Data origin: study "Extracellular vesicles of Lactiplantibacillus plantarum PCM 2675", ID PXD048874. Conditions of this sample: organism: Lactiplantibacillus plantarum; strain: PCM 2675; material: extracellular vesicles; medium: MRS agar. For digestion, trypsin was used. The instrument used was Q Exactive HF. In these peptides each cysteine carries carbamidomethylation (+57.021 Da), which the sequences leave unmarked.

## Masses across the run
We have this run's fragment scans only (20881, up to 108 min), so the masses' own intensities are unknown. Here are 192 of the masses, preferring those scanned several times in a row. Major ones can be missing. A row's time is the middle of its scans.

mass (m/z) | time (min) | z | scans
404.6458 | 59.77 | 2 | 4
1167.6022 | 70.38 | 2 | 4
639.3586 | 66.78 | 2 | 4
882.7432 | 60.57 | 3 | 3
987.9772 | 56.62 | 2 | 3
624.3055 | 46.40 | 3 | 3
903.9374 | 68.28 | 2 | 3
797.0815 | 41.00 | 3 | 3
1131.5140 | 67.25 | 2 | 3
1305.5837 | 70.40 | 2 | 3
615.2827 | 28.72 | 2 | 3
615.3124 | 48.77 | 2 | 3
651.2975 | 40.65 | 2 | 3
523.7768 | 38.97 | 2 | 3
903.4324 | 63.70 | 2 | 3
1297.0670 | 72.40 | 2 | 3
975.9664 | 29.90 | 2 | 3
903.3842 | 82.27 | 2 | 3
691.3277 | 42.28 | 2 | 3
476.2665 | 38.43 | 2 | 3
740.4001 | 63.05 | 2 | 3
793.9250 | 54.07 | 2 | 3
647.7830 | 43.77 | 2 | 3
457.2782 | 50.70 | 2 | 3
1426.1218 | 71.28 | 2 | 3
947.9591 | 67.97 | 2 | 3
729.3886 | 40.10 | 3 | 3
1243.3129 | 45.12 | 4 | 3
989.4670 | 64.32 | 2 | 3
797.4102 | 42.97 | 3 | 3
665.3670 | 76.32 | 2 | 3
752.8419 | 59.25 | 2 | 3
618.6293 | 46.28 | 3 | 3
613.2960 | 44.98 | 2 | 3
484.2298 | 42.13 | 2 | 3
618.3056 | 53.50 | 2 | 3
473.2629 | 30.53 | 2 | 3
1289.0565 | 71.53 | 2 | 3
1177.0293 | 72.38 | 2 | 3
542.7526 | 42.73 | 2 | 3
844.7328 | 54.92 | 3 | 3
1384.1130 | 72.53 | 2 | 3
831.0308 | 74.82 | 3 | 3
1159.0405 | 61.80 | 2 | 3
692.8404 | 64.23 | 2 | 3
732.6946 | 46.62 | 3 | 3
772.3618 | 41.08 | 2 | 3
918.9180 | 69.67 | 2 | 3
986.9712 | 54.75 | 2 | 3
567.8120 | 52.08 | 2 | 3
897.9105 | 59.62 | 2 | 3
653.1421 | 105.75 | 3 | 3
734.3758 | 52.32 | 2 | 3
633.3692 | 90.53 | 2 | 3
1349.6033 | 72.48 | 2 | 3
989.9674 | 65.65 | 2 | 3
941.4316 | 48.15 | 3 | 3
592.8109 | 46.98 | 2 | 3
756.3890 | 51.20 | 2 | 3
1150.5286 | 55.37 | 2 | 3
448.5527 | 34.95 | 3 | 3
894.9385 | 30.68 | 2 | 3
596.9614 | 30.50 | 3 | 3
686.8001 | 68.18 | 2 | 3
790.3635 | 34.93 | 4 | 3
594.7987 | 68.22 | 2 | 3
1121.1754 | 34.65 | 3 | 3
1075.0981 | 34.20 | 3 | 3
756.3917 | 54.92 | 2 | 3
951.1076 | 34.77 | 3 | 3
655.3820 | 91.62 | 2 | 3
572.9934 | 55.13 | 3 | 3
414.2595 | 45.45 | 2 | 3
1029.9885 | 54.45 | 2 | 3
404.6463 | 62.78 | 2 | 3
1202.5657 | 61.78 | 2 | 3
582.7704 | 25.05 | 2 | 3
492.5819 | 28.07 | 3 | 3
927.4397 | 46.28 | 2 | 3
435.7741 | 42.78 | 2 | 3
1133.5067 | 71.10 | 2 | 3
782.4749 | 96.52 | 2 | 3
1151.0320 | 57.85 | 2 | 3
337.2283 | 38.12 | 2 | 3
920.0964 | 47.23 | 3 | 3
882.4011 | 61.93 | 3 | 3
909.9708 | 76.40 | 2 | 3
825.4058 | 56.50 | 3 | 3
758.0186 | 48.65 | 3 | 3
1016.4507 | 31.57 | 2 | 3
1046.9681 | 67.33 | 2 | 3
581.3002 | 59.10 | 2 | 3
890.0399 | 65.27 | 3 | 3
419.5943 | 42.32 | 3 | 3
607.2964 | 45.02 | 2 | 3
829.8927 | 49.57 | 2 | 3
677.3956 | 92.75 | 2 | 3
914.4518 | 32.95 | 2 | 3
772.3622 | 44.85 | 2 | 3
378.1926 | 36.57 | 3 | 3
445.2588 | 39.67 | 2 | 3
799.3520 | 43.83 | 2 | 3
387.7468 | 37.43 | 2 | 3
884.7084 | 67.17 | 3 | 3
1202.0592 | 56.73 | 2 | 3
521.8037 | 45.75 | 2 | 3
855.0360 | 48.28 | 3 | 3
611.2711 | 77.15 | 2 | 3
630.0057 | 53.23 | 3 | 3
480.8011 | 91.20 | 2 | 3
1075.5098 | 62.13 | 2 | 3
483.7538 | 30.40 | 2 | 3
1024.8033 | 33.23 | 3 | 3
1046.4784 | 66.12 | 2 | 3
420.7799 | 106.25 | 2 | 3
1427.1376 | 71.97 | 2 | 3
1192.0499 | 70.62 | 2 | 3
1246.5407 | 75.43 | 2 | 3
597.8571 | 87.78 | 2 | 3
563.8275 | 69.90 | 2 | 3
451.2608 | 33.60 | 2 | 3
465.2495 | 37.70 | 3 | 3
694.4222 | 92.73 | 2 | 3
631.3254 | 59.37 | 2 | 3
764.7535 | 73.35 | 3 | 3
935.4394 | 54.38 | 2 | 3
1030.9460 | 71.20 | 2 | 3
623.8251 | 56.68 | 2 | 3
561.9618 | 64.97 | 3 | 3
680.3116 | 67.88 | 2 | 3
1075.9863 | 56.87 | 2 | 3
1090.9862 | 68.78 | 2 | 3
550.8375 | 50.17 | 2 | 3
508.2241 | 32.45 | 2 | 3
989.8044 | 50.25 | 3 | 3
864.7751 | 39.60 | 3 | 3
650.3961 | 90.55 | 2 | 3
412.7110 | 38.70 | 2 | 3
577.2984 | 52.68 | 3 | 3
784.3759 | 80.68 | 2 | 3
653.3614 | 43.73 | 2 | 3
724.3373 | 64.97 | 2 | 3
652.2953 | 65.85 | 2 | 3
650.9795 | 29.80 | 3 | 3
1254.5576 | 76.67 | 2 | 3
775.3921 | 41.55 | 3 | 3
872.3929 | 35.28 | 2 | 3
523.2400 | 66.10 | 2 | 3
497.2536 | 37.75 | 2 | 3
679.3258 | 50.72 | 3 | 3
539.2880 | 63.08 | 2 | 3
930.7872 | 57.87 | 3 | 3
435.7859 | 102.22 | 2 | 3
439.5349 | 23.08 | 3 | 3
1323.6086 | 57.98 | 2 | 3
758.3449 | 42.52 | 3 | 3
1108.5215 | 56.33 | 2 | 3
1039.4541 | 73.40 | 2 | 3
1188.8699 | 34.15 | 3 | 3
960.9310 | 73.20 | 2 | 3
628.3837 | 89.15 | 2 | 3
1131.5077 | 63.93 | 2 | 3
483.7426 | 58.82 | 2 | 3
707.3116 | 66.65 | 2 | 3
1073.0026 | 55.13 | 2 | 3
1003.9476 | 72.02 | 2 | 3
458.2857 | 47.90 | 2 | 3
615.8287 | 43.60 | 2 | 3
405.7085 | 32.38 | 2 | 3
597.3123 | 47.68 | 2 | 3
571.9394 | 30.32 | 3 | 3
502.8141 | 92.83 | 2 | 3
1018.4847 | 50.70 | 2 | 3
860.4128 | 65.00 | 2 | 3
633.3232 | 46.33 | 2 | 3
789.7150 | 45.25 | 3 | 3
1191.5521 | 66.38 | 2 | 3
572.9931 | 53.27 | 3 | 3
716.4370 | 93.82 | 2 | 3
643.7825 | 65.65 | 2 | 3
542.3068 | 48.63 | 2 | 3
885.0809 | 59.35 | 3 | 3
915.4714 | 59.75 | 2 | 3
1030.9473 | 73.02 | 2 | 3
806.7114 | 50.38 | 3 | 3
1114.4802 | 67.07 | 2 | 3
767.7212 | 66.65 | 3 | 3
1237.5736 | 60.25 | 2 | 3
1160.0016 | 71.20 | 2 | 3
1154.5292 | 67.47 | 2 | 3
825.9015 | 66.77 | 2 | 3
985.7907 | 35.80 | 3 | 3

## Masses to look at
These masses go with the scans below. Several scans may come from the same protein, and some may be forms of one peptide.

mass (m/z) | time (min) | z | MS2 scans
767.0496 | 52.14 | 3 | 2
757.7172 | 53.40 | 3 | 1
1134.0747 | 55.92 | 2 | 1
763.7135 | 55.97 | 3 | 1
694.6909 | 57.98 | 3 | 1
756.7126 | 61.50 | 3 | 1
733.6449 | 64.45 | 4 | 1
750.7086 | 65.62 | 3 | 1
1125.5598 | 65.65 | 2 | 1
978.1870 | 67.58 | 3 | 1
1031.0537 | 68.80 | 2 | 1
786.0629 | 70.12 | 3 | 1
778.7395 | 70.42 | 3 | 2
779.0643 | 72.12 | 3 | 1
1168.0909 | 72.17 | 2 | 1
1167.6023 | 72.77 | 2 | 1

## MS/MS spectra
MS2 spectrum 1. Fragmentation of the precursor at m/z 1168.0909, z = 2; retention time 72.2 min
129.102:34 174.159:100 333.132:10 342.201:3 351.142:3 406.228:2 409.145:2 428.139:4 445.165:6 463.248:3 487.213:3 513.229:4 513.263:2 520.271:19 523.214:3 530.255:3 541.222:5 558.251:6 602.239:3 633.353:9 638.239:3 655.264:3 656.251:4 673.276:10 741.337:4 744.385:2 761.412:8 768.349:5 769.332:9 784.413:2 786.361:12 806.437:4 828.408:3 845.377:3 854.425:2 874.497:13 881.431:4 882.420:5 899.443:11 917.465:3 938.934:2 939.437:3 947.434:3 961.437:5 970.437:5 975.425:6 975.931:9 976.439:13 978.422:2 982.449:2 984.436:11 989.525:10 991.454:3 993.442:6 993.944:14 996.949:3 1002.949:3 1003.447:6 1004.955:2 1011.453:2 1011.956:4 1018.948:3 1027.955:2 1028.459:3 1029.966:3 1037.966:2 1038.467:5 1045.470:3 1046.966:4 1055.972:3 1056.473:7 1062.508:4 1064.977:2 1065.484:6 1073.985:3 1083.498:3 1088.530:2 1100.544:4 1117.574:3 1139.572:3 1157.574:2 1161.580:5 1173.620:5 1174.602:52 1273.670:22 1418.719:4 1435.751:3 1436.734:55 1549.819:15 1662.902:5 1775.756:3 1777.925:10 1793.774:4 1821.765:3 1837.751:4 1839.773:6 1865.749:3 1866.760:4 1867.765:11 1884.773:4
Possible sequences:
- ASDGNIDLIYVGQN(+0.98)LQIGGSATK: 0.99
Fragment assignments:
129.102	y1-18
342.201	internal IDL
406.228	y4
428.139	b5-17
445.165	b5
463.248	y5
520.271	y6
530.255	a6
541.222	b6-17
558.251	b6
633.353	y7
655.264	b7-18
656.251	b7-17
673.276	b7
744.385	y8-17
761.412	y8
768.349	b8-18
769.332	b8-17
786.361	b8
874.497	y9
881.431	b9-18
882.420	b9-17
899.443	b9
989.525	y10
1062.508	b10
1100.544	y11-17
1117.574	y11
1157.574	y12-17
1161.580	b11
1174.602	y12
1273.670	y13
1418.719	y14-18
1436.734	y14
1549.819	y15
1662.902	y16
1777.925	y17

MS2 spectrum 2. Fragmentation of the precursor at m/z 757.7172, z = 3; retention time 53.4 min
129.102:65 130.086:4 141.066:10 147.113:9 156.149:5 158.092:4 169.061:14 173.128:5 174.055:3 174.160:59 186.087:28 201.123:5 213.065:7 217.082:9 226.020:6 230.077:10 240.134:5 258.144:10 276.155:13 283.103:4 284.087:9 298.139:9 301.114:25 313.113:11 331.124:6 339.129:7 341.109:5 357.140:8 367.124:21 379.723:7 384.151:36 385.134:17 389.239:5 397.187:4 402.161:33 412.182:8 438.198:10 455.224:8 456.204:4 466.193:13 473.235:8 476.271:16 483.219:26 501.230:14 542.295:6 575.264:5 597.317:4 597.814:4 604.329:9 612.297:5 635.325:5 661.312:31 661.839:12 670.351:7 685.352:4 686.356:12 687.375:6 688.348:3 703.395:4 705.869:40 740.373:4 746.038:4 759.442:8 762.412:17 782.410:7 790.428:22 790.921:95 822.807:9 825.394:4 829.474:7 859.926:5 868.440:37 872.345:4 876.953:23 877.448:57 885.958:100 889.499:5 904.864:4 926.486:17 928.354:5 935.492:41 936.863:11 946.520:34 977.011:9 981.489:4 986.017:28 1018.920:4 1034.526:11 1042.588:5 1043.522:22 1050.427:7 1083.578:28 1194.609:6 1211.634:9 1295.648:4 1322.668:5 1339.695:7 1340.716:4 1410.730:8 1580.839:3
Possible sequences:
- ANDTVW(+3.99)GLAQQHGVSVQSIEK: 0.90
Fragment assignments:
129.102	y1-18
130.086	y1-17
147.113	y1
158.092	a2
169.061	b2-17
173.128	internal TV-28
186.087	b2
201.123	internal TV
217.082	internal DT
230.077	internal ND
258.144	y2-18
276.155	y2
283.103	b3-18
284.087	b3-17
301.114	b3
313.113	internal NDT-18
331.124	internal NDT
384.151	b4-18
385.134	b4-17
389.239	y3
402.161	b4
473.235	a5
476.271	y4
483.219	b5-18
501.230	b5
542.295	y10(2+)
597.317	y11-18(2+)
597.814	y11-17(2+)
604.329	y5
661.839	y12-17(2+)
670.351	y12(2+)
703.395	y6
705.869	y13(2+)
762.412	y14(2+)
782.410	y15-17(2+)
790.428	y7
790.921	y15(2+)
876.953	y16-18(2+)
877.448	y16-17(2+)
885.958	y16(2+)
889.499	y8
926.486	y17-18(2+)
935.492	y17(2+)
946.520	y9
977.011	y18-18(2+)
986.017	y18(2+)
1034.526	y19-18(2+)
1043.522	y19(2+)
1083.578	y10
1194.609	y11-17
1211.634	y11
1322.668	y12-17
1339.695	y12
1410.730	y13
1580.839	y15

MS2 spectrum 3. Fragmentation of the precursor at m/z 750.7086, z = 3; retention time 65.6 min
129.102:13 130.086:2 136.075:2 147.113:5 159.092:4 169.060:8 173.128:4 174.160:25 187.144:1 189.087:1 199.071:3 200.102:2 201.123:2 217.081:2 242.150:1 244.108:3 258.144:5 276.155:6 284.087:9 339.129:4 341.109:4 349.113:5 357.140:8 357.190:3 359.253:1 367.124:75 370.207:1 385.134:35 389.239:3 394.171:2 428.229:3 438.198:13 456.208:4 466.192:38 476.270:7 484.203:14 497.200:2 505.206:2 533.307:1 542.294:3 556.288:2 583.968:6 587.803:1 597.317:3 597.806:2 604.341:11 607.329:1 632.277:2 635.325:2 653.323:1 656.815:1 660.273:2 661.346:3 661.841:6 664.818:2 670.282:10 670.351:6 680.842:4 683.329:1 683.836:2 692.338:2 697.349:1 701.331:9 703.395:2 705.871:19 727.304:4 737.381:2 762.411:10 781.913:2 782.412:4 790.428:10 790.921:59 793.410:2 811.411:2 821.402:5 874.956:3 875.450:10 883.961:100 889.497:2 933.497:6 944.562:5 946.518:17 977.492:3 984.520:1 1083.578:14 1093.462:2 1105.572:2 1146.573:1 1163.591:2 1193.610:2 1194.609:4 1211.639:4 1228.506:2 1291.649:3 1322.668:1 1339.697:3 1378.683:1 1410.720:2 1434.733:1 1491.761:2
Compared with scan 2, this peptide measures about 21.03 Da lighter. Shared peaks include scan 2's y10(2+), y11, y12, y12(2+), y13, y13(2+), y14(2+) and y15(2+).
Possible sequences:
- AN(-17.03)DTVWGLAQQHGVSVQSIEK: 0.70
Fragment assignments:
129.102	y1-18
130.086	y1-17
147.113	y1
159.092	imm. W
169.060	b2
173.128	internal TV-28
189.087	internal DT-28
199.071	internal DT-18
200.102	internal AQ
201.123	internal TV
217.081	internal DT
242.150	internal GLA
244.108	internal WG
258.144	y2-18
276.155	y2
284.087	b3
357.140	a4
357.190	internal WGL
367.124	b4-18
370.207	internal GLAQ
385.134	b4
389.239	y3
428.229	internal WGLA
456.208	a5
466.192	b5-18
476.270	y4
484.203	b5
542.294	y10(2+)
597.317	y11-18(2+)
597.806	y11-17(2+)
661.346	y12-18(2+)
661.841	y12-17(2+)
670.282	b6
670.351	y12(2+)
697.349	y13-17(2+)
703.395	y6
705.871	y13(2+)
727.304	b7
762.411	y14(2+)
781.913	y15-18(2+)
782.412	y15-17(2+)
790.428	y7
790.921	y15(2+)
874.956	y16-18(2+)
875.450	y16-17(2+)
883.961	y16(2+)
889.497	y8
933.497	y17(2+)
946.518	y9
1083.578	y10
1194.609	y11-17
1211.639	y11
1322.668	y12-17
1339.697	y12
1410.720	y13

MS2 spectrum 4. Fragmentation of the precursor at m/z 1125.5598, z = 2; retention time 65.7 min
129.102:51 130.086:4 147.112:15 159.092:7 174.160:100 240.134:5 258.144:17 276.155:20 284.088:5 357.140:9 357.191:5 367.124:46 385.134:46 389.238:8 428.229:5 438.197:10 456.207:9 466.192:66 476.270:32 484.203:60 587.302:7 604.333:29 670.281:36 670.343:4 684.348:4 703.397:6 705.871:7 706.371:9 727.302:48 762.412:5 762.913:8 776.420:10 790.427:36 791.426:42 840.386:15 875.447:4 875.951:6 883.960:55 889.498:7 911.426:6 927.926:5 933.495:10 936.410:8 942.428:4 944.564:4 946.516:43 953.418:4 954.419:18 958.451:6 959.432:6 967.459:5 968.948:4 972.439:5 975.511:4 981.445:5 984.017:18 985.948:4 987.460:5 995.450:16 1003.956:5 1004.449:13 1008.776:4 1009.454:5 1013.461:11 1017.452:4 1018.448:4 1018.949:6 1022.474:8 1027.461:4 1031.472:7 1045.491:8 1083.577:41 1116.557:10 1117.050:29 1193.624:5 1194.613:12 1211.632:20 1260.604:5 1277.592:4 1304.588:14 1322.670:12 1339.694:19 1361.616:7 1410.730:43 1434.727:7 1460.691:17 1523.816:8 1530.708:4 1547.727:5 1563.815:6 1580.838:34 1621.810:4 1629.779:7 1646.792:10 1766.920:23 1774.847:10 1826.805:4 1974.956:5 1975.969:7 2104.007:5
Relative to scan 2, this peptide measures about 21.02 Da lighter. Shared peaks include that scan's y9, y10, y11, y12, y13, y13(2+), y14(2+) and y15.
Possible sequences:
- AN(-17.03)DTVWGLAQQHGVSVQSIEK: 0.70
Fragment assignments:
129.102	y1-18
130.086	y1-17
147.112	y1
159.092	imm. W
258.144	y2-18
276.155	y2
284.088	b3
357.140	a4
357.191	internal WGL
367.124	b4-18
385.134	b4
389.238	y3
428.229	internal WGLA
456.207	a5
466.192	b5-18
476.270	y4
484.203	b5
587.302	y5-17
604.333	y5
670.281	b6
703.397	y6
705.871	y13(2+)
706.371	y13(2+) isotope
727.302	b7
762.412	y14(2+)
762.913	y14(2+) isotope
790.427	y7
840.386	b8
875.447	y16-17(2+)
875.951	y16-17(2+) isotope
883.960	y16(2+)
889.498	y8
911.426	b9
933.495	y17(2+)
946.516	y9
975.511	y18-17(2+)
984.017	y18(2+)
1083.577	y10
1116.557	precursor-18(2+)
1117.050	precursor-17(2+)
1193.624	y11-18
1194.613	y11-17
1211.632	y11
1304.588	b12
1322.670	y12-17
1339.694	y12
1361.616	b13
1410.730	y13
1460.691	b14
1523.816	y14
1547.727	b15
1563.815	y15-17
1580.838	y15
1646.792	b16
1766.920	y16
1774.847	b17
1974.956	b19
1975.969	b19 isotope
2104.007	b20

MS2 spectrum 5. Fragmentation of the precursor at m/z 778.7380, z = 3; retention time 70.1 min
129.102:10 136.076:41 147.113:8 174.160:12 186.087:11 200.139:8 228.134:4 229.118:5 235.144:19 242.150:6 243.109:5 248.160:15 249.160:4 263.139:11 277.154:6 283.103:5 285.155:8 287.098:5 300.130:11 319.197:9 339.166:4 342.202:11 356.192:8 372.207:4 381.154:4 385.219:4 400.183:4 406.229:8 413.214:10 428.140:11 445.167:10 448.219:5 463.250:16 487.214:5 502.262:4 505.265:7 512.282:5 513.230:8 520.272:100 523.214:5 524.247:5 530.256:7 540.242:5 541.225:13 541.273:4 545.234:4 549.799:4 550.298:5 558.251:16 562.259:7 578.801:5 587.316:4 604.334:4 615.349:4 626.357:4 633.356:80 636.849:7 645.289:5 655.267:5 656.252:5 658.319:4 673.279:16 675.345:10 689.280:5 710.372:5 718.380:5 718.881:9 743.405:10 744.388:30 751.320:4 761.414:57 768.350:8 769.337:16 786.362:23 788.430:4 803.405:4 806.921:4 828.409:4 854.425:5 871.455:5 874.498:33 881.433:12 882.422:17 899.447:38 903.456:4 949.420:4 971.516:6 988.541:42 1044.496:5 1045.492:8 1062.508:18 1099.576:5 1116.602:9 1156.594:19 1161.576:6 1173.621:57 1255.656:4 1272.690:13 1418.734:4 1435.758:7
Against scan 1, the neutral mass is about 0.98 Da lighter. The peaks in common include scan 1's b10, b11, y4, y5, y6, y7, y8 and y9. Shifted by that mass: scan 1's y10 to 988.541, y11 to 1116.602, y12 to 1173.621, y13 to 1272.690, y14 to 1435.758.
Possible sequences:
- ASDGNIDLIYVGQNLQIGGSATK: 0.99
Fragment assignments:
129.102	y1-18
136.076	imm. Y
147.113	y1
186.087	internal GQ
200.139	internal NI-28
228.134	internal NI
229.118	internal ID
235.144	internal YV-28
242.150	internal LQ
243.109	internal QN
248.160	y2
249.160	internal IY-28
263.139	internal YV
277.154	internal IY
285.155	internal GNI
287.098	internal DGN
300.130	internal GQN
319.197	y3
342.202	internal IDL
356.192	internal QNL
372.207	y8-18(2+)
400.183	internal DGNI
406.229	y4
413.214	internal GQNL
428.140	b5-17
445.167	b5
448.219	internal YVGQ
463.250	y5
502.262	y6-18
505.265	internal DLIY
520.272	y6
530.256	a6
540.242	b6-18
541.225	b6-17
549.799	y11-18(2+)
550.298	y11-18(2+) isotope
558.251	b6
578.801	y12-17(2+)
587.316	y12(2+)
615.349	y7-18
633.356	y7
636.849	y13(2+)
655.267	b7-18
656.252	b7-17
673.279	b7
718.380	y14(2+)
718.881	y14(2+) isotope
743.405	y8-18
744.388	y8-17
761.414	y8
768.350	b8-18
769.337	b8-17
786.362	b8
871.455	a9
874.498	y9
881.433	b9-18
882.422	b9-17
899.447	b9
971.516	y10-17
988.541	y10
1044.496	b10-18
1045.492	b10-17
1062.508	b10
1099.576	y11-17
1116.602	y11
1156.594	y12-17
1161.576	b11
1173.621	y12
1255.656	y13-17
1272.690	y13
1418.734	y14-17
1435.758	y14

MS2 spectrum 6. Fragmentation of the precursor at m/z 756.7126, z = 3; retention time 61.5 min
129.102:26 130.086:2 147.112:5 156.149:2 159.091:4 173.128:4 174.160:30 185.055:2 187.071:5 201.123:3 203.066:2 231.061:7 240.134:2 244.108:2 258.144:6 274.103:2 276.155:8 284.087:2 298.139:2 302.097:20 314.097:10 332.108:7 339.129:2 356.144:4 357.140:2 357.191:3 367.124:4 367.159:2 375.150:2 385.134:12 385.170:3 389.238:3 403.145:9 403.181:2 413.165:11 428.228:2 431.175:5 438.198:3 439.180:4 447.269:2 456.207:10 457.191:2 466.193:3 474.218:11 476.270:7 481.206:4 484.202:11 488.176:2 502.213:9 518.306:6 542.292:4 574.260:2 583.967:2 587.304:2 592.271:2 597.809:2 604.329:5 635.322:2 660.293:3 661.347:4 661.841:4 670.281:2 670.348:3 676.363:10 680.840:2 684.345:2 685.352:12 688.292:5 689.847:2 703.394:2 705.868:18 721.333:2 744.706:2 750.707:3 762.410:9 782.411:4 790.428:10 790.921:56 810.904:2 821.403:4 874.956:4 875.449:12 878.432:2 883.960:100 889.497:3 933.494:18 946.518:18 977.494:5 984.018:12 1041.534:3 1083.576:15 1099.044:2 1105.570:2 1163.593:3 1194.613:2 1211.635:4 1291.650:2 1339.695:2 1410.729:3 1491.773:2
Against scan 2, the neutral mass is about 3.01 Da lighter. Recurring here: scan 2's y10(2+), y11, y12, y12(2+), y13, y13(2+), y14(2+) and y15(2+).
Possible sequences:
- AN(+0.98)DTVWGLAQQHGVSVQSIEK: 0.99
Fragment assignments:
129.102	y1-18
130.086	y1-17
147.112	y1
159.091	imm. W
173.128	internal TV-28
187.071	b2
201.123	internal TV
203.066	internal N(+0.98)D-28
231.061	internal N(+0.98)D
244.108	internal WG
258.144	y2-18
274.103	a3
276.155	y2
284.087	b3-18
302.097	b3
314.097	internal N(+0.98)DT-18
332.108	internal N(+0.98)DT
357.191	internal WGL
375.150	a4
385.134	b4-18
389.238	y3
403.145	b4
428.228	internal WGLA
431.175	internal N(+0.98)DTV
474.218	a5
476.270	y4
484.202	b5-18
502.213	b5
542.292	y10(2+)
587.304	y5-17
597.809	y11-17(2+)
604.329	y5
660.293	a6
661.347	y12-18(2+)
661.841	y12-17(2+)
670.281	b6-18
670.348	y12(2+)
688.292	b6
703.394	y6
705.868	y13(2+)
750.707	precursor-18(3+)
762.410	y14(2+)
782.411	y15-17(2+)
790.428	y7
790.921	y15(2+)
874.956	y16-18(2+)
875.449	y16-17(2+)
883.960	y16(2+)
889.497	y8
933.494	y17(2+)
946.518	y9
984.018	y18(2+)
1041.534	y19(2+)
1083.576	y10
1099.044	y20(2+)
1194.613	y11-17
1211.635	y11
1339.695	y12
1410.729	y13

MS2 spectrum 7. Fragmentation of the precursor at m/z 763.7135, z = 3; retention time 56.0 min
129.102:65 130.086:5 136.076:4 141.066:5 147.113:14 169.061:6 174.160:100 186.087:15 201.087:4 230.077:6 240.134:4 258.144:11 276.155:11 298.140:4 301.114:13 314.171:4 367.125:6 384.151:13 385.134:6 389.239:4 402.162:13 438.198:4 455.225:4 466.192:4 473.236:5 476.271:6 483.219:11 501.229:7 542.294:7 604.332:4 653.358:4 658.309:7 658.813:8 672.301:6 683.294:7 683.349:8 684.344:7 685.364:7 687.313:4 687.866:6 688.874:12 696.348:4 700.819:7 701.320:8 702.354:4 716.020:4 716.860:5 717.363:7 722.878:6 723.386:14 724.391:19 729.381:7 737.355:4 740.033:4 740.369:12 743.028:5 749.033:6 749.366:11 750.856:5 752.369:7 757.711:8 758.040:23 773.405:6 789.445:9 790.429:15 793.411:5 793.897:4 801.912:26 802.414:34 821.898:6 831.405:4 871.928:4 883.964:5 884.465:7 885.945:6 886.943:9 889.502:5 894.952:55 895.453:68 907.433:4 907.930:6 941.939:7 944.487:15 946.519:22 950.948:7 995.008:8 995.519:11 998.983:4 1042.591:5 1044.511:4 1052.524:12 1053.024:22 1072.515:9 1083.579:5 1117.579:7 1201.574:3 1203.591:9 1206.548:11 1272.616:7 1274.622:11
Possible sequences: no reliable match

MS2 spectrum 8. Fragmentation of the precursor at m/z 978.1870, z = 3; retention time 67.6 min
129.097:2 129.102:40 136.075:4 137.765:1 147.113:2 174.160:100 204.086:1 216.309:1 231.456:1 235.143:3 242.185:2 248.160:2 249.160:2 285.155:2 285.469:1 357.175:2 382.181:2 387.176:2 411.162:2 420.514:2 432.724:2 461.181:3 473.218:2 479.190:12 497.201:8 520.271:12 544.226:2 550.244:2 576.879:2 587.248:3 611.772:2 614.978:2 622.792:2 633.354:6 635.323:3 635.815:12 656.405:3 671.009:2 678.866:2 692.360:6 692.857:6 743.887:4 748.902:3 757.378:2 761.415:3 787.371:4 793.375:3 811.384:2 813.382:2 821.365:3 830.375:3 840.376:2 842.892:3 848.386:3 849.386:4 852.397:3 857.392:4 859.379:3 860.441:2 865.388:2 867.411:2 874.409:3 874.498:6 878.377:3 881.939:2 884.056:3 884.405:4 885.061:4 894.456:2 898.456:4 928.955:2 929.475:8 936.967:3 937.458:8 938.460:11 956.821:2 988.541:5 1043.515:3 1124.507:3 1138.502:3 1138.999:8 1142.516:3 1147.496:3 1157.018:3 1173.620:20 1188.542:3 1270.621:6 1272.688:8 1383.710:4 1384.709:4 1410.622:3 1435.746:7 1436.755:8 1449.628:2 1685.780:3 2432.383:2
Possible sequences:
- LN(+0.98)QIKASDGNIDLIYVGQNLQIGGSATK selected as M+1: 0.75
- LNQ(+0.98)IKASDGNIDLIYVGQNLQIGGSATK selected as M+1: 0.10
Fragment assignments for the leading candidate:
129.102	y1-18
136.075	imm. Y
147.113	y1
248.160	y2
285.155	internal GNI
357.175	b3
520.271	y6
633.354	y7
635.815	b12(2+)
692.360	b13(2+)
692.857	b13(2+) isotope
748.902	b14(2+)
761.415	y8
874.498	y9
988.541	y10
1173.620	y12
1270.621	b12
1272.688	y13
1383.710	b13
1384.709	b27-17(2+)
1435.746	y14
1436.755	y14 isotope

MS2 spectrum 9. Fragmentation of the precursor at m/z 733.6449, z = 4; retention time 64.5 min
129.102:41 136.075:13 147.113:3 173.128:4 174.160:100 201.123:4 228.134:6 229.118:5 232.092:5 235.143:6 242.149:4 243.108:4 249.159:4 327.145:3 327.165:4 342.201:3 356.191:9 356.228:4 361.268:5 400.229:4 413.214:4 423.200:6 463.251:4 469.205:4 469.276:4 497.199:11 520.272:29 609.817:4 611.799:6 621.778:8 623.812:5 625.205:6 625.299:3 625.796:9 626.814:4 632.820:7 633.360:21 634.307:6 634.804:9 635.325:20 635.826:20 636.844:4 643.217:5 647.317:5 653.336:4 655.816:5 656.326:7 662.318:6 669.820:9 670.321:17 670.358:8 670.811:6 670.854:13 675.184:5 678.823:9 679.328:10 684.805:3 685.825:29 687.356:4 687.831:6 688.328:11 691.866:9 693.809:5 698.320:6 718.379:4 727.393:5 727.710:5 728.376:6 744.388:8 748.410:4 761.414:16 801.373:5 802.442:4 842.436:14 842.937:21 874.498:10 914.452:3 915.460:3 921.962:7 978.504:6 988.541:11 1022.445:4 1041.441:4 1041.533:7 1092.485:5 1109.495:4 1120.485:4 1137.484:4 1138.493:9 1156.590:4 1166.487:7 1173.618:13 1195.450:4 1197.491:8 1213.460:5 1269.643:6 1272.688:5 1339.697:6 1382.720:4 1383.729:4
Possible sequences:
- LNQIKASDGNIDLIYVGQNLQIGGSATK selected as M+1: 0.99
Fragment assignments:
129.102	y1-18
136.075	imm. Y
147.113	y1
228.134	b2
342.201	internal IDL
356.191	b3
413.214	internal GQNL
463.251	y5
469.276	b4
520.272	y6
626.814	b12-17(2+)
633.360	y7
635.325	b12(2+)
635.826	b12(2+) isotope
636.844	y13(2+)
691.866	b13(2+)
718.379	y14(2+)
744.388	y8-17
748.410	b14(2+)
761.414	y8
874.498	y9
988.541	y10
1041.533	b10
1156.590	y12-17
1173.618	y12
1269.643	b12
1272.688	y13
1382.720	b13
1383.729	b27-18(2+)

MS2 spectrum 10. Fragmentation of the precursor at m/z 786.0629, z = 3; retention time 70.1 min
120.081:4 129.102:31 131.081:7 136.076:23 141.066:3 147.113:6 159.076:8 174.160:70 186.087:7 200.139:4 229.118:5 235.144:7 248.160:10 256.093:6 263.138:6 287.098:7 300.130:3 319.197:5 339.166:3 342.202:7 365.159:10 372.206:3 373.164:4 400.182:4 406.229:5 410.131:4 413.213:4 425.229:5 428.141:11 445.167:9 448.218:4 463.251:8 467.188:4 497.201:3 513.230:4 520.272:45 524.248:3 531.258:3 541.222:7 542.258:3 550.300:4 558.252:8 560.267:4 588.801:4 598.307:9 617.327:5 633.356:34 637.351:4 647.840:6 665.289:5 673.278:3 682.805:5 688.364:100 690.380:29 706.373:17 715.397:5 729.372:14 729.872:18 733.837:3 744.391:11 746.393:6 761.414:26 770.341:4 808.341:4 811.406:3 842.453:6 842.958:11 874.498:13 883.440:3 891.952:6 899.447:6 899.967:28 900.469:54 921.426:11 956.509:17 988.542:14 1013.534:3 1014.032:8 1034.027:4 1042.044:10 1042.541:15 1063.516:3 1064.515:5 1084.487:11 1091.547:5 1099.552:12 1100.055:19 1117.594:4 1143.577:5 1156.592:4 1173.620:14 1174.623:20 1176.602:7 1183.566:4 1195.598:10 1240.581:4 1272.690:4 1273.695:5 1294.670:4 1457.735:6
Possible sequences: no confident match

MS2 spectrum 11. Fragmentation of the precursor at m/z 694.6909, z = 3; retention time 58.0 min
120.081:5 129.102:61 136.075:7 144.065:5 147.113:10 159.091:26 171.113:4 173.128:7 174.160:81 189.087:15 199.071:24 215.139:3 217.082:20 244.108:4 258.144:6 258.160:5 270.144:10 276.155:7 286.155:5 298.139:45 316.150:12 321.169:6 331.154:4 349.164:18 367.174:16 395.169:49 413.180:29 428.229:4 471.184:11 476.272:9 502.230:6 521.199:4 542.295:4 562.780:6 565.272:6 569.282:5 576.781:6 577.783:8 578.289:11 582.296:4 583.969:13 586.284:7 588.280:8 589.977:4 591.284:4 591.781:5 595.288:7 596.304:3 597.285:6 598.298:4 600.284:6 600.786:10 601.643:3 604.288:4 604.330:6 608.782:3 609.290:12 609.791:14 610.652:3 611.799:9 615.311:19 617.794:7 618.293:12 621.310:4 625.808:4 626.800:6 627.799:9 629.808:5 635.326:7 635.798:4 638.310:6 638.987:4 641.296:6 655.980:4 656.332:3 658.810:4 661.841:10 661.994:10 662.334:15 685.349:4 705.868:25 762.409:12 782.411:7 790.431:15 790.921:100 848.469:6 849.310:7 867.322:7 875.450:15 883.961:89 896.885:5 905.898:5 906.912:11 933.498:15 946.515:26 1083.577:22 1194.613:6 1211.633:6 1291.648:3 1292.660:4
Against scan 6, the neutral mass is about 186.07 Da lighter. Shared peaks include that scan's y10, y10(2+), y11, y13(2+), y14(2+), y15(2+), y16(2+) and y17(2+). Moved by the same mass: scan 6's b4 to 217.082 (b2 here), b5 to 316.150 (b3 here), b6 to 502.230 (b4 here).
Possible sequences:
- DTVWGLAQQHGVSVQSIEK: 0.99
Fragment assignments:
129.102	y1-18
147.113	y1
159.091	imm. W
171.113	internal GL
189.087	a2
199.071	b2-18
217.082	b2
244.108	internal WG
258.144	y2-18
258.160	internal VW-28
276.155	y2
286.155	internal VW
298.139	b3-18
316.150	b3
428.229	internal WGLA
476.272	y4
502.230	b4
542.295	y10(2+)
588.280	b11-18(2+)
597.285	b11(2+)
604.330	y5
638.310	b12-17(2+)
661.841	y12-17(2+)
705.868	y13(2+)
762.409	y14(2+)
782.411	y15-17(2+)
790.431	y7
790.921	y15(2+)
875.450	y16-17(2+)
883.961	y16(2+)
933.498	y17(2+)
946.515	y9
1083.577	y10
1194.613	y11-17
1211.633	y11

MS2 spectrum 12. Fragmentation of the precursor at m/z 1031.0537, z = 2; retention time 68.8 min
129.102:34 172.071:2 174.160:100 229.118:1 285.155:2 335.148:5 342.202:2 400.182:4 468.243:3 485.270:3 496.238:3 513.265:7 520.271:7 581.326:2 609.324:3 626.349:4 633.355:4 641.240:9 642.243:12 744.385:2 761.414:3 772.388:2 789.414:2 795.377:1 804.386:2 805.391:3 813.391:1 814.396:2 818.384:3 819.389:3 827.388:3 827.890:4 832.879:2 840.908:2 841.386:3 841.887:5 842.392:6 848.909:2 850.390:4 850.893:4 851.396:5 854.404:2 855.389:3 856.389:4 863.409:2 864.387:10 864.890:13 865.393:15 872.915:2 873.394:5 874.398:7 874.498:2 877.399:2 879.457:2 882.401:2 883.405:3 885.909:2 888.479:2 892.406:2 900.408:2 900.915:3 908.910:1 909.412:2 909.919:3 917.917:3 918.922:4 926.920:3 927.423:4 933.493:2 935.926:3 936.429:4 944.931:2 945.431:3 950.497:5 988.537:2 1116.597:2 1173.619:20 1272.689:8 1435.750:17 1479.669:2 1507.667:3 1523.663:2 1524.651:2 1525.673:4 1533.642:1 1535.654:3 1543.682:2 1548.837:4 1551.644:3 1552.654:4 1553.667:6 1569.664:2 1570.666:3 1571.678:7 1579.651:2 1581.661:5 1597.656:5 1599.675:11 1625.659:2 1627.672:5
Against scan 5, this peptide measures about 273.10 Da lighter. The peaks in common include that scan's y7, y8, y9, y10, y11, y12, y13 and y14. Moved by the same mass: that scan's b5 to 172.071 (b2 here), b6 to 285.155 (b3 here), b7 to 400.182 (b4 here), b8 to 513.265 (b5 here), b9 to 626.349 (b6 here).
Possible sequences:
- GNIDLIYVGQNLQIGGSATK: 0.99
Fragment assignments:
129.102	y1-18
172.071	b2
285.155	b3
400.182	b4
485.270	a5
496.238	b5-17
513.265	b5
520.271	y6
609.324	b6-17
626.349	b6
633.355	y7
744.385	y8-17
761.414	y8
772.388	b7-17
789.414	b7
874.498	y9
888.479	b8
988.537	y10
1116.597	y11
1173.619	y12
1272.689	y13
1435.750	y14
1548.837	y15

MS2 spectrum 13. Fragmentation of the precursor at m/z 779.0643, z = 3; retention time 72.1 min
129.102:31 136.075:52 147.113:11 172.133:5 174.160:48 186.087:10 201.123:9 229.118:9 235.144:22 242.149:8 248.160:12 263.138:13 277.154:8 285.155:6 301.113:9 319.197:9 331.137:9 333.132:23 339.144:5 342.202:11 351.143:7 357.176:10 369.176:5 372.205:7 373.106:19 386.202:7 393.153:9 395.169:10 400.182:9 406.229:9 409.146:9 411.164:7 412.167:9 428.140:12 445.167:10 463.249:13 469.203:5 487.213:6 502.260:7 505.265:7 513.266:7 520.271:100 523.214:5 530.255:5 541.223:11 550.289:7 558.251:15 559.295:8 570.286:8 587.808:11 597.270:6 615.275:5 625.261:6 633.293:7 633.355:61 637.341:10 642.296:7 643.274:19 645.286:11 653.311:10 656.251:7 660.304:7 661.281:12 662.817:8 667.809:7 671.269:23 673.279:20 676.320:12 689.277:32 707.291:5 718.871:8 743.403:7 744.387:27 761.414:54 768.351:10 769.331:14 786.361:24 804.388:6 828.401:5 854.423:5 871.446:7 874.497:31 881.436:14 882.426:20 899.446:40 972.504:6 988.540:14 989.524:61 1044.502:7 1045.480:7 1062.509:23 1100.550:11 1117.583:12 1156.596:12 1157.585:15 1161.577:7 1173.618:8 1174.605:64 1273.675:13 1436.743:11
The same neutral mass as scan 1, in a different charge state and at about the same time. The peaks in common include that scan's y7, y8, y9, y10, y11, y12, y13 and y14.
Possible sequences:
- ASDGNIDLIYVGQN(+0.98)LQIGGSATK: 0.95
Fragment assignments:
129.102	y1-18
136.075	imm. Y
147.113	y1
186.087	internal GQ
201.123	internal ID-28
229.118	internal ID
235.144	internal YV-28
242.149	internal LQ
248.160	y2
263.138	internal YV
277.154	internal IY
285.155	internal GNI
301.113	internal GQN(+0.98)
319.197	y3
342.202	internal IDL
357.176	internal QN(+0.98)L
372.205	y8-18(2+)
400.182	internal DGNI
406.229	y4
428.140	b5-17
445.167	b5
463.249	y5
502.260	y6-18
505.265	internal DLIY
520.271	y6
530.255	a6
541.223	b6-17
550.289	y11-18(2+)
558.251	b6
559.295	y11(2+)
587.808	y12(2+)
633.355	y7
637.341	y13(2+)
645.286	a7
656.251	b7-17
673.279	b7
718.871	y14(2+)
743.403	y8-18
744.387	y8-17
761.414	y8
768.351	b8-18
769.331	b8-17
786.361	b8
871.446	a9
874.497	y9
881.436	b9-18
882.426	b9-17
899.446	b9
972.504	y10-17
989.524	y10
1044.502	b10-18
1045.480	b10-17
1062.509	b10
1100.550	y11-17
1117.583	y11
1156.596	y12-18
1157.585	y12-17
1161.577	b11
1174.605	y12
1273.675	y13
1436.743	y14

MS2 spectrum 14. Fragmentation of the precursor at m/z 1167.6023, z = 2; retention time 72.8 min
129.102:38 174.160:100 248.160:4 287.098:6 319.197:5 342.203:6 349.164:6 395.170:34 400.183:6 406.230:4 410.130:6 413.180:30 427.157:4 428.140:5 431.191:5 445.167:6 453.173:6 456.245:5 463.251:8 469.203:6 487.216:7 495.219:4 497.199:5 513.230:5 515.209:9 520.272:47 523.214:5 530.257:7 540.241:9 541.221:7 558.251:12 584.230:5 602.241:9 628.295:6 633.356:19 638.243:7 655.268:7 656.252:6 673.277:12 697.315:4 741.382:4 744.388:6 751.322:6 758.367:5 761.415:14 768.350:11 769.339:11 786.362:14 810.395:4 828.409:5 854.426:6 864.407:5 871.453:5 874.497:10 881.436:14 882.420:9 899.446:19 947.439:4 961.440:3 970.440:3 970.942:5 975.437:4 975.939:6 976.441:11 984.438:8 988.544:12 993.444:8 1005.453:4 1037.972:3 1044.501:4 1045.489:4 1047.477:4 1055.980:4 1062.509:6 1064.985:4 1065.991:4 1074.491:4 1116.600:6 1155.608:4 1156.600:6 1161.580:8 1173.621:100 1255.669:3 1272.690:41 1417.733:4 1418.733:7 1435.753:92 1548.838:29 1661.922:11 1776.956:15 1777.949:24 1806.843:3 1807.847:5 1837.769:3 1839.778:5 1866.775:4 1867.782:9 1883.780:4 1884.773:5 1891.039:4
The same neutral mass as scan 5, in a different charge state, but 3 min later. The peaks in common include scan 5's y7, y8, y9, y10, y11, y12, y13 and y14.
Possible sequences:
- ASDGNIDLIYVGQNLQIGGSATK: 0.99
Fragment assignments:
129.102	y1-18
248.160	y2
287.098	internal DGN
319.197	y3
342.203	internal IDL
400.183	internal DGNI
406.230	y4
427.157	b5-18
428.140	b5-17
445.167	b5
456.245	internal NIDL
463.251	y5
520.272	y6
530.257	a6
540.241	b6-18
541.221	b6-17
558.251	b6
633.356	y7
655.268	b7-18
656.252	b7-17
673.277	b7
744.388	y8-17
758.367	a8
761.415	y8
768.350	b8-18
769.339	b8-17
786.362	b8
871.453	a9
874.497	y9
881.436	b9-18
882.420	b9-17
899.446	b9
988.544	y10
1044.501	b10-18
1045.489	b10-17
1062.509	b10
1116.600	y11
1155.608	y12-18
1156.600	y12-17
1161.580	b11
1173.621	y12
1255.669	y13-17
1272.690	y13
1417.733	y14-18
1418.733	y14-17
1435.753	y14
1548.838	y15
1661.922	y16
1776.956	y17
1777.949	y17 isotope

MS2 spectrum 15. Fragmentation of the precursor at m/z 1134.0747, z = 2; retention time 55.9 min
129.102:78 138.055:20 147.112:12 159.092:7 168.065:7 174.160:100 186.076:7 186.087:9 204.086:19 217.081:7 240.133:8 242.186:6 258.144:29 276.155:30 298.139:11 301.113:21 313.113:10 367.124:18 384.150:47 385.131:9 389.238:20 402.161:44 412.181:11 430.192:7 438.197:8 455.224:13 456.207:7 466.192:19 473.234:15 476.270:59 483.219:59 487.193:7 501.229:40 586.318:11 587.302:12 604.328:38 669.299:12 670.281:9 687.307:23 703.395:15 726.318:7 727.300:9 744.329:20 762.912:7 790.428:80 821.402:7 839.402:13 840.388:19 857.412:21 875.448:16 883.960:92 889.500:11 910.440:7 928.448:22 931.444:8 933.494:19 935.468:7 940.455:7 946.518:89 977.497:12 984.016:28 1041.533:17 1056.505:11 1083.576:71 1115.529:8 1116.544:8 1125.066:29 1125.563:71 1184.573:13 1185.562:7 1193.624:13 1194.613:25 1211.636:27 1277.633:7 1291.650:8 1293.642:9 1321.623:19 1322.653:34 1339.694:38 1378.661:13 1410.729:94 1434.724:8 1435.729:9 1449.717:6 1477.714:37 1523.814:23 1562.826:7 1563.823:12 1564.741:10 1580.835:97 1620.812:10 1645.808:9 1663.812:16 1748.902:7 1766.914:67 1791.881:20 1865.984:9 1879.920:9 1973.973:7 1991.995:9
Against scan 6, the neutral mass is about 0.98 Da lighter. The peaks in common include that scan's y10, y11, y12, y13, y16(2+), y17(2+), y18(2+) and y19(2+). Shifted by that mass: that scan's b2 to 186.087, b3 to 301.113, b4 to 402.161, b5 to 501.229, b6 to 687.307.
Possible sequences:
- ANDTVWGLAQQHGVSVQSIEK: 0.99
Fragment assignments:
129.102	y1-18
147.112	y1
159.092	imm. W
186.087	b2
217.081	internal DT
258.144	y2-18
276.155	y2
301.113	b3
384.150	b4-18
385.131	b4-17
389.238	y3
402.161	b4
430.192	internal NDTV
473.234	a5
476.270	y4
483.219	b5-18
501.229	b5
586.318	y5-18
587.302	y5-17
604.328	y5
669.299	b6-18
670.281	b6-17
687.307	b6
703.395	y6
726.318	b7-18
727.300	b7-17
744.329	b7
790.428	y7
839.402	b8-18
840.388	b8-17
857.412	b8
875.448	y16-17(2+)
883.960	y16(2+)
889.500	y8
910.440	b9-18
928.448	b9
931.444	b18-17(2+)
933.494	y17(2+)
946.518	y9
984.016	y18(2+)
1041.533	y19(2+)
1056.505	b10
1083.576	y10
1125.066	precursor-18(2+)
1125.563	precursor-17(2+)
1184.573	b11
1193.624	y11-18
1194.613	y11-17
1211.636	y11
1321.623	b12
1339.694	y12
1410.729	y13
1449.717	a14
1477.714	b14
1523.814	y14
1562.826	y15-18
1563.823	y15-18 isotope
1564.741	b15
1580.835	y15
1645.808	b16-18
1663.812	b16
1748.902	y16-18
1766.914	y16
1791.881	b17
1865.984	y17
1973.973	b19-18
1991.995	b19

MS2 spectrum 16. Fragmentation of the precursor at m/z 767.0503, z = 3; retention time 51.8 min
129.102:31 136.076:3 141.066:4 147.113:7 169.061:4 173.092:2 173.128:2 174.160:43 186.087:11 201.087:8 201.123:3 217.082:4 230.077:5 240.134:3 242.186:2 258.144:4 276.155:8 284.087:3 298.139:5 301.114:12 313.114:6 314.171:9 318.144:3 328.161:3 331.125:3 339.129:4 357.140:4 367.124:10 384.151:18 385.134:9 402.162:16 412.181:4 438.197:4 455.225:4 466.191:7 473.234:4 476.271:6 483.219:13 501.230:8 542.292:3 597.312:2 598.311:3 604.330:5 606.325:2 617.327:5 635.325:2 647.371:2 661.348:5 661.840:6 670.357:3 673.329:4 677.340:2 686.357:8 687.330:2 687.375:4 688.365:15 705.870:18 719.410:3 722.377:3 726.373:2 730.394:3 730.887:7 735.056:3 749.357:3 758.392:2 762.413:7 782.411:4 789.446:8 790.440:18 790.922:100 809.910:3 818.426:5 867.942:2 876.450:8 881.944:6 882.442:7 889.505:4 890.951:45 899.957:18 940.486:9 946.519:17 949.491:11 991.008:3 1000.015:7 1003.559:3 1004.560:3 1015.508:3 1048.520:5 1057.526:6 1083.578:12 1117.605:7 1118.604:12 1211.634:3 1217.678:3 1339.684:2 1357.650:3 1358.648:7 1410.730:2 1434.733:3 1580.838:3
Compared with scan 15, the neutral mass is about 31.99 Da heavier. Shared peaks include that scan's y5, y8, y9, y10, y11, y12, y13 and y15. Moved by the same mass, divided by the ion's charge: scan 15's y16(2+) to 899.957, y17(2+) to 949.491, y18(2+) to 1000.015, y19(2+) to 1057.526.
Possible sequences:
- ANDTVW(+31.99)GLAQQHGVSVQSIEK: 0.90
Fragment assignments:
129.102	y1-18
147.113	y1
169.061	b2-17
173.128	internal TV-28
186.087	b2
201.123	internal TV
217.082	internal DT
230.077	internal ND
258.144	y2-18
276.155	y2
284.087	b3-17
301.114	b3
313.114	internal NDT-18
318.144	internal VW(+31.99)
328.161	internal AQQ
331.125	internal NDT
384.151	b4-18
385.134	b4-17
402.162	b4
473.234	a5
476.271	y4
483.219	b5-18
501.230	b5
542.292	y10(2+)
597.312	y11-18(2+)
604.330	y5
606.325	y11(2+)
661.348	y12-18(2+)
661.840	y12-17(2+)
670.357	y12(2+)
705.870	y13(2+)
762.413	y14(2+)
782.411	y15-17(2+)
790.922	y15(2+)
889.505	y8
890.951	y16-18(2+)
899.957	y16(2+)
940.486	y17-18(2+)
946.519	y9
949.491	y17(2+)
991.008	y18-18(2+)
1000.015	y18(2+)
1048.520	y19-18(2+)
1057.526	y19(2+)
1083.578	y10
1211.634	y11
1339.684	y12
1410.730	y13
1580.838	y15

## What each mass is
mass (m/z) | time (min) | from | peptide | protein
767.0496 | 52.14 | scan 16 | ANDTVW(+31.99)GLAQQHGVSVQSIEK | LysM peptidoglycan-binding domain-containing protein (A0AAP1JI66)
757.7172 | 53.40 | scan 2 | ANDTVW(+3.99)GLAQQHGVSVQSIEK | LysM peptidoglycan-binding domain-containing protein (A0AAP1JI66)
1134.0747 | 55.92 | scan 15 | ANDTVWGLAQQHGVSVQSIEK | LysM peptidoglycan-binding domain-containing protein (A0AAP1JI66)
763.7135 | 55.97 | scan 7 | unlabelled | -
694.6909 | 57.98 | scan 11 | DTVWGLAQQHGVSVQSIEK | LysM peptidoglycan-binding domain-containing protein (A0AAP1JI66)
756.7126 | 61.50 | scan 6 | AN(+0.98)DTVWGLAQQHGVSVQSIEK | LysM peptidoglycan-binding domain-containing protein (A0AAP1JI66)
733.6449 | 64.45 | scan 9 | LNQIKASDGNIDLIYVGQNLQIGGSATK selected as M+1 | LysM peptidoglycan-binding domain-containing protein (A0AAP1JI66)
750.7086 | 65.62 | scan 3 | AN(-17.03)DTVWGLAQQHGVSVQSIEK (uncertain) | LysM peptidoglycan-binding domain-containing protein (A0AAP1JI66), if the peptide is right
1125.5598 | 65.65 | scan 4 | AN(-17.03)DTVWGLAQQHGVSVQSIEK (uncertain) | LysM peptidoglycan-binding domain-containing protein (A0AAP1JI66), if the peptide is right
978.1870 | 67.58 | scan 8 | LN(+0.98)QIKASDGNIDLIYVGQNLQIGGSATK selected as M+1 (uncertain) | LysM peptidoglycan-binding domain-containing protein (A0AAP1JI66)
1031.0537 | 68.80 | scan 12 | GNIDLIYVGQNLQIGGSATK | LysM peptidoglycan-binding domain-containing protein (A0AAP1JI66)
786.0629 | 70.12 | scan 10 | unlabelled | -
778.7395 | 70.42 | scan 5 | ASDGNIDLIYVGQNLQIGGSATK | LysM peptidoglycan-binding domain-containing protein (A0AAP1JI66)
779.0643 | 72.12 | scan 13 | ASDGNIDLIYVGQN(+0.98)LQIGGSATK | LysM peptidoglycan-binding domain-containing protein (A0AAP1JI66)
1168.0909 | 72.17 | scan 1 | ASDGNIDLIYVGQN(+0.98)LQIGGSATK | LysM peptidoglycan-binding domain-containing protein (A0AAP1JI66)
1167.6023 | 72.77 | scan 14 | ASDGNIDLIYVGQNLQIGGSATK | LysM peptidoglycan-binding domain-containing protein (A0AAP1JI66)

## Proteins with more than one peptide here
- Scans 1, 2, 5, 6, 8, 9, 11, 12, 13, 14, 15 and 16: 5 peptides of LysM peptidoglycan-binding domain-containing protein (JH395_06210, A0AAP1JI66, Lactiplantibacillus plantarum). These scans cover residues 37-85 of its 496 residues. Scans 3 and 4 may belong here too.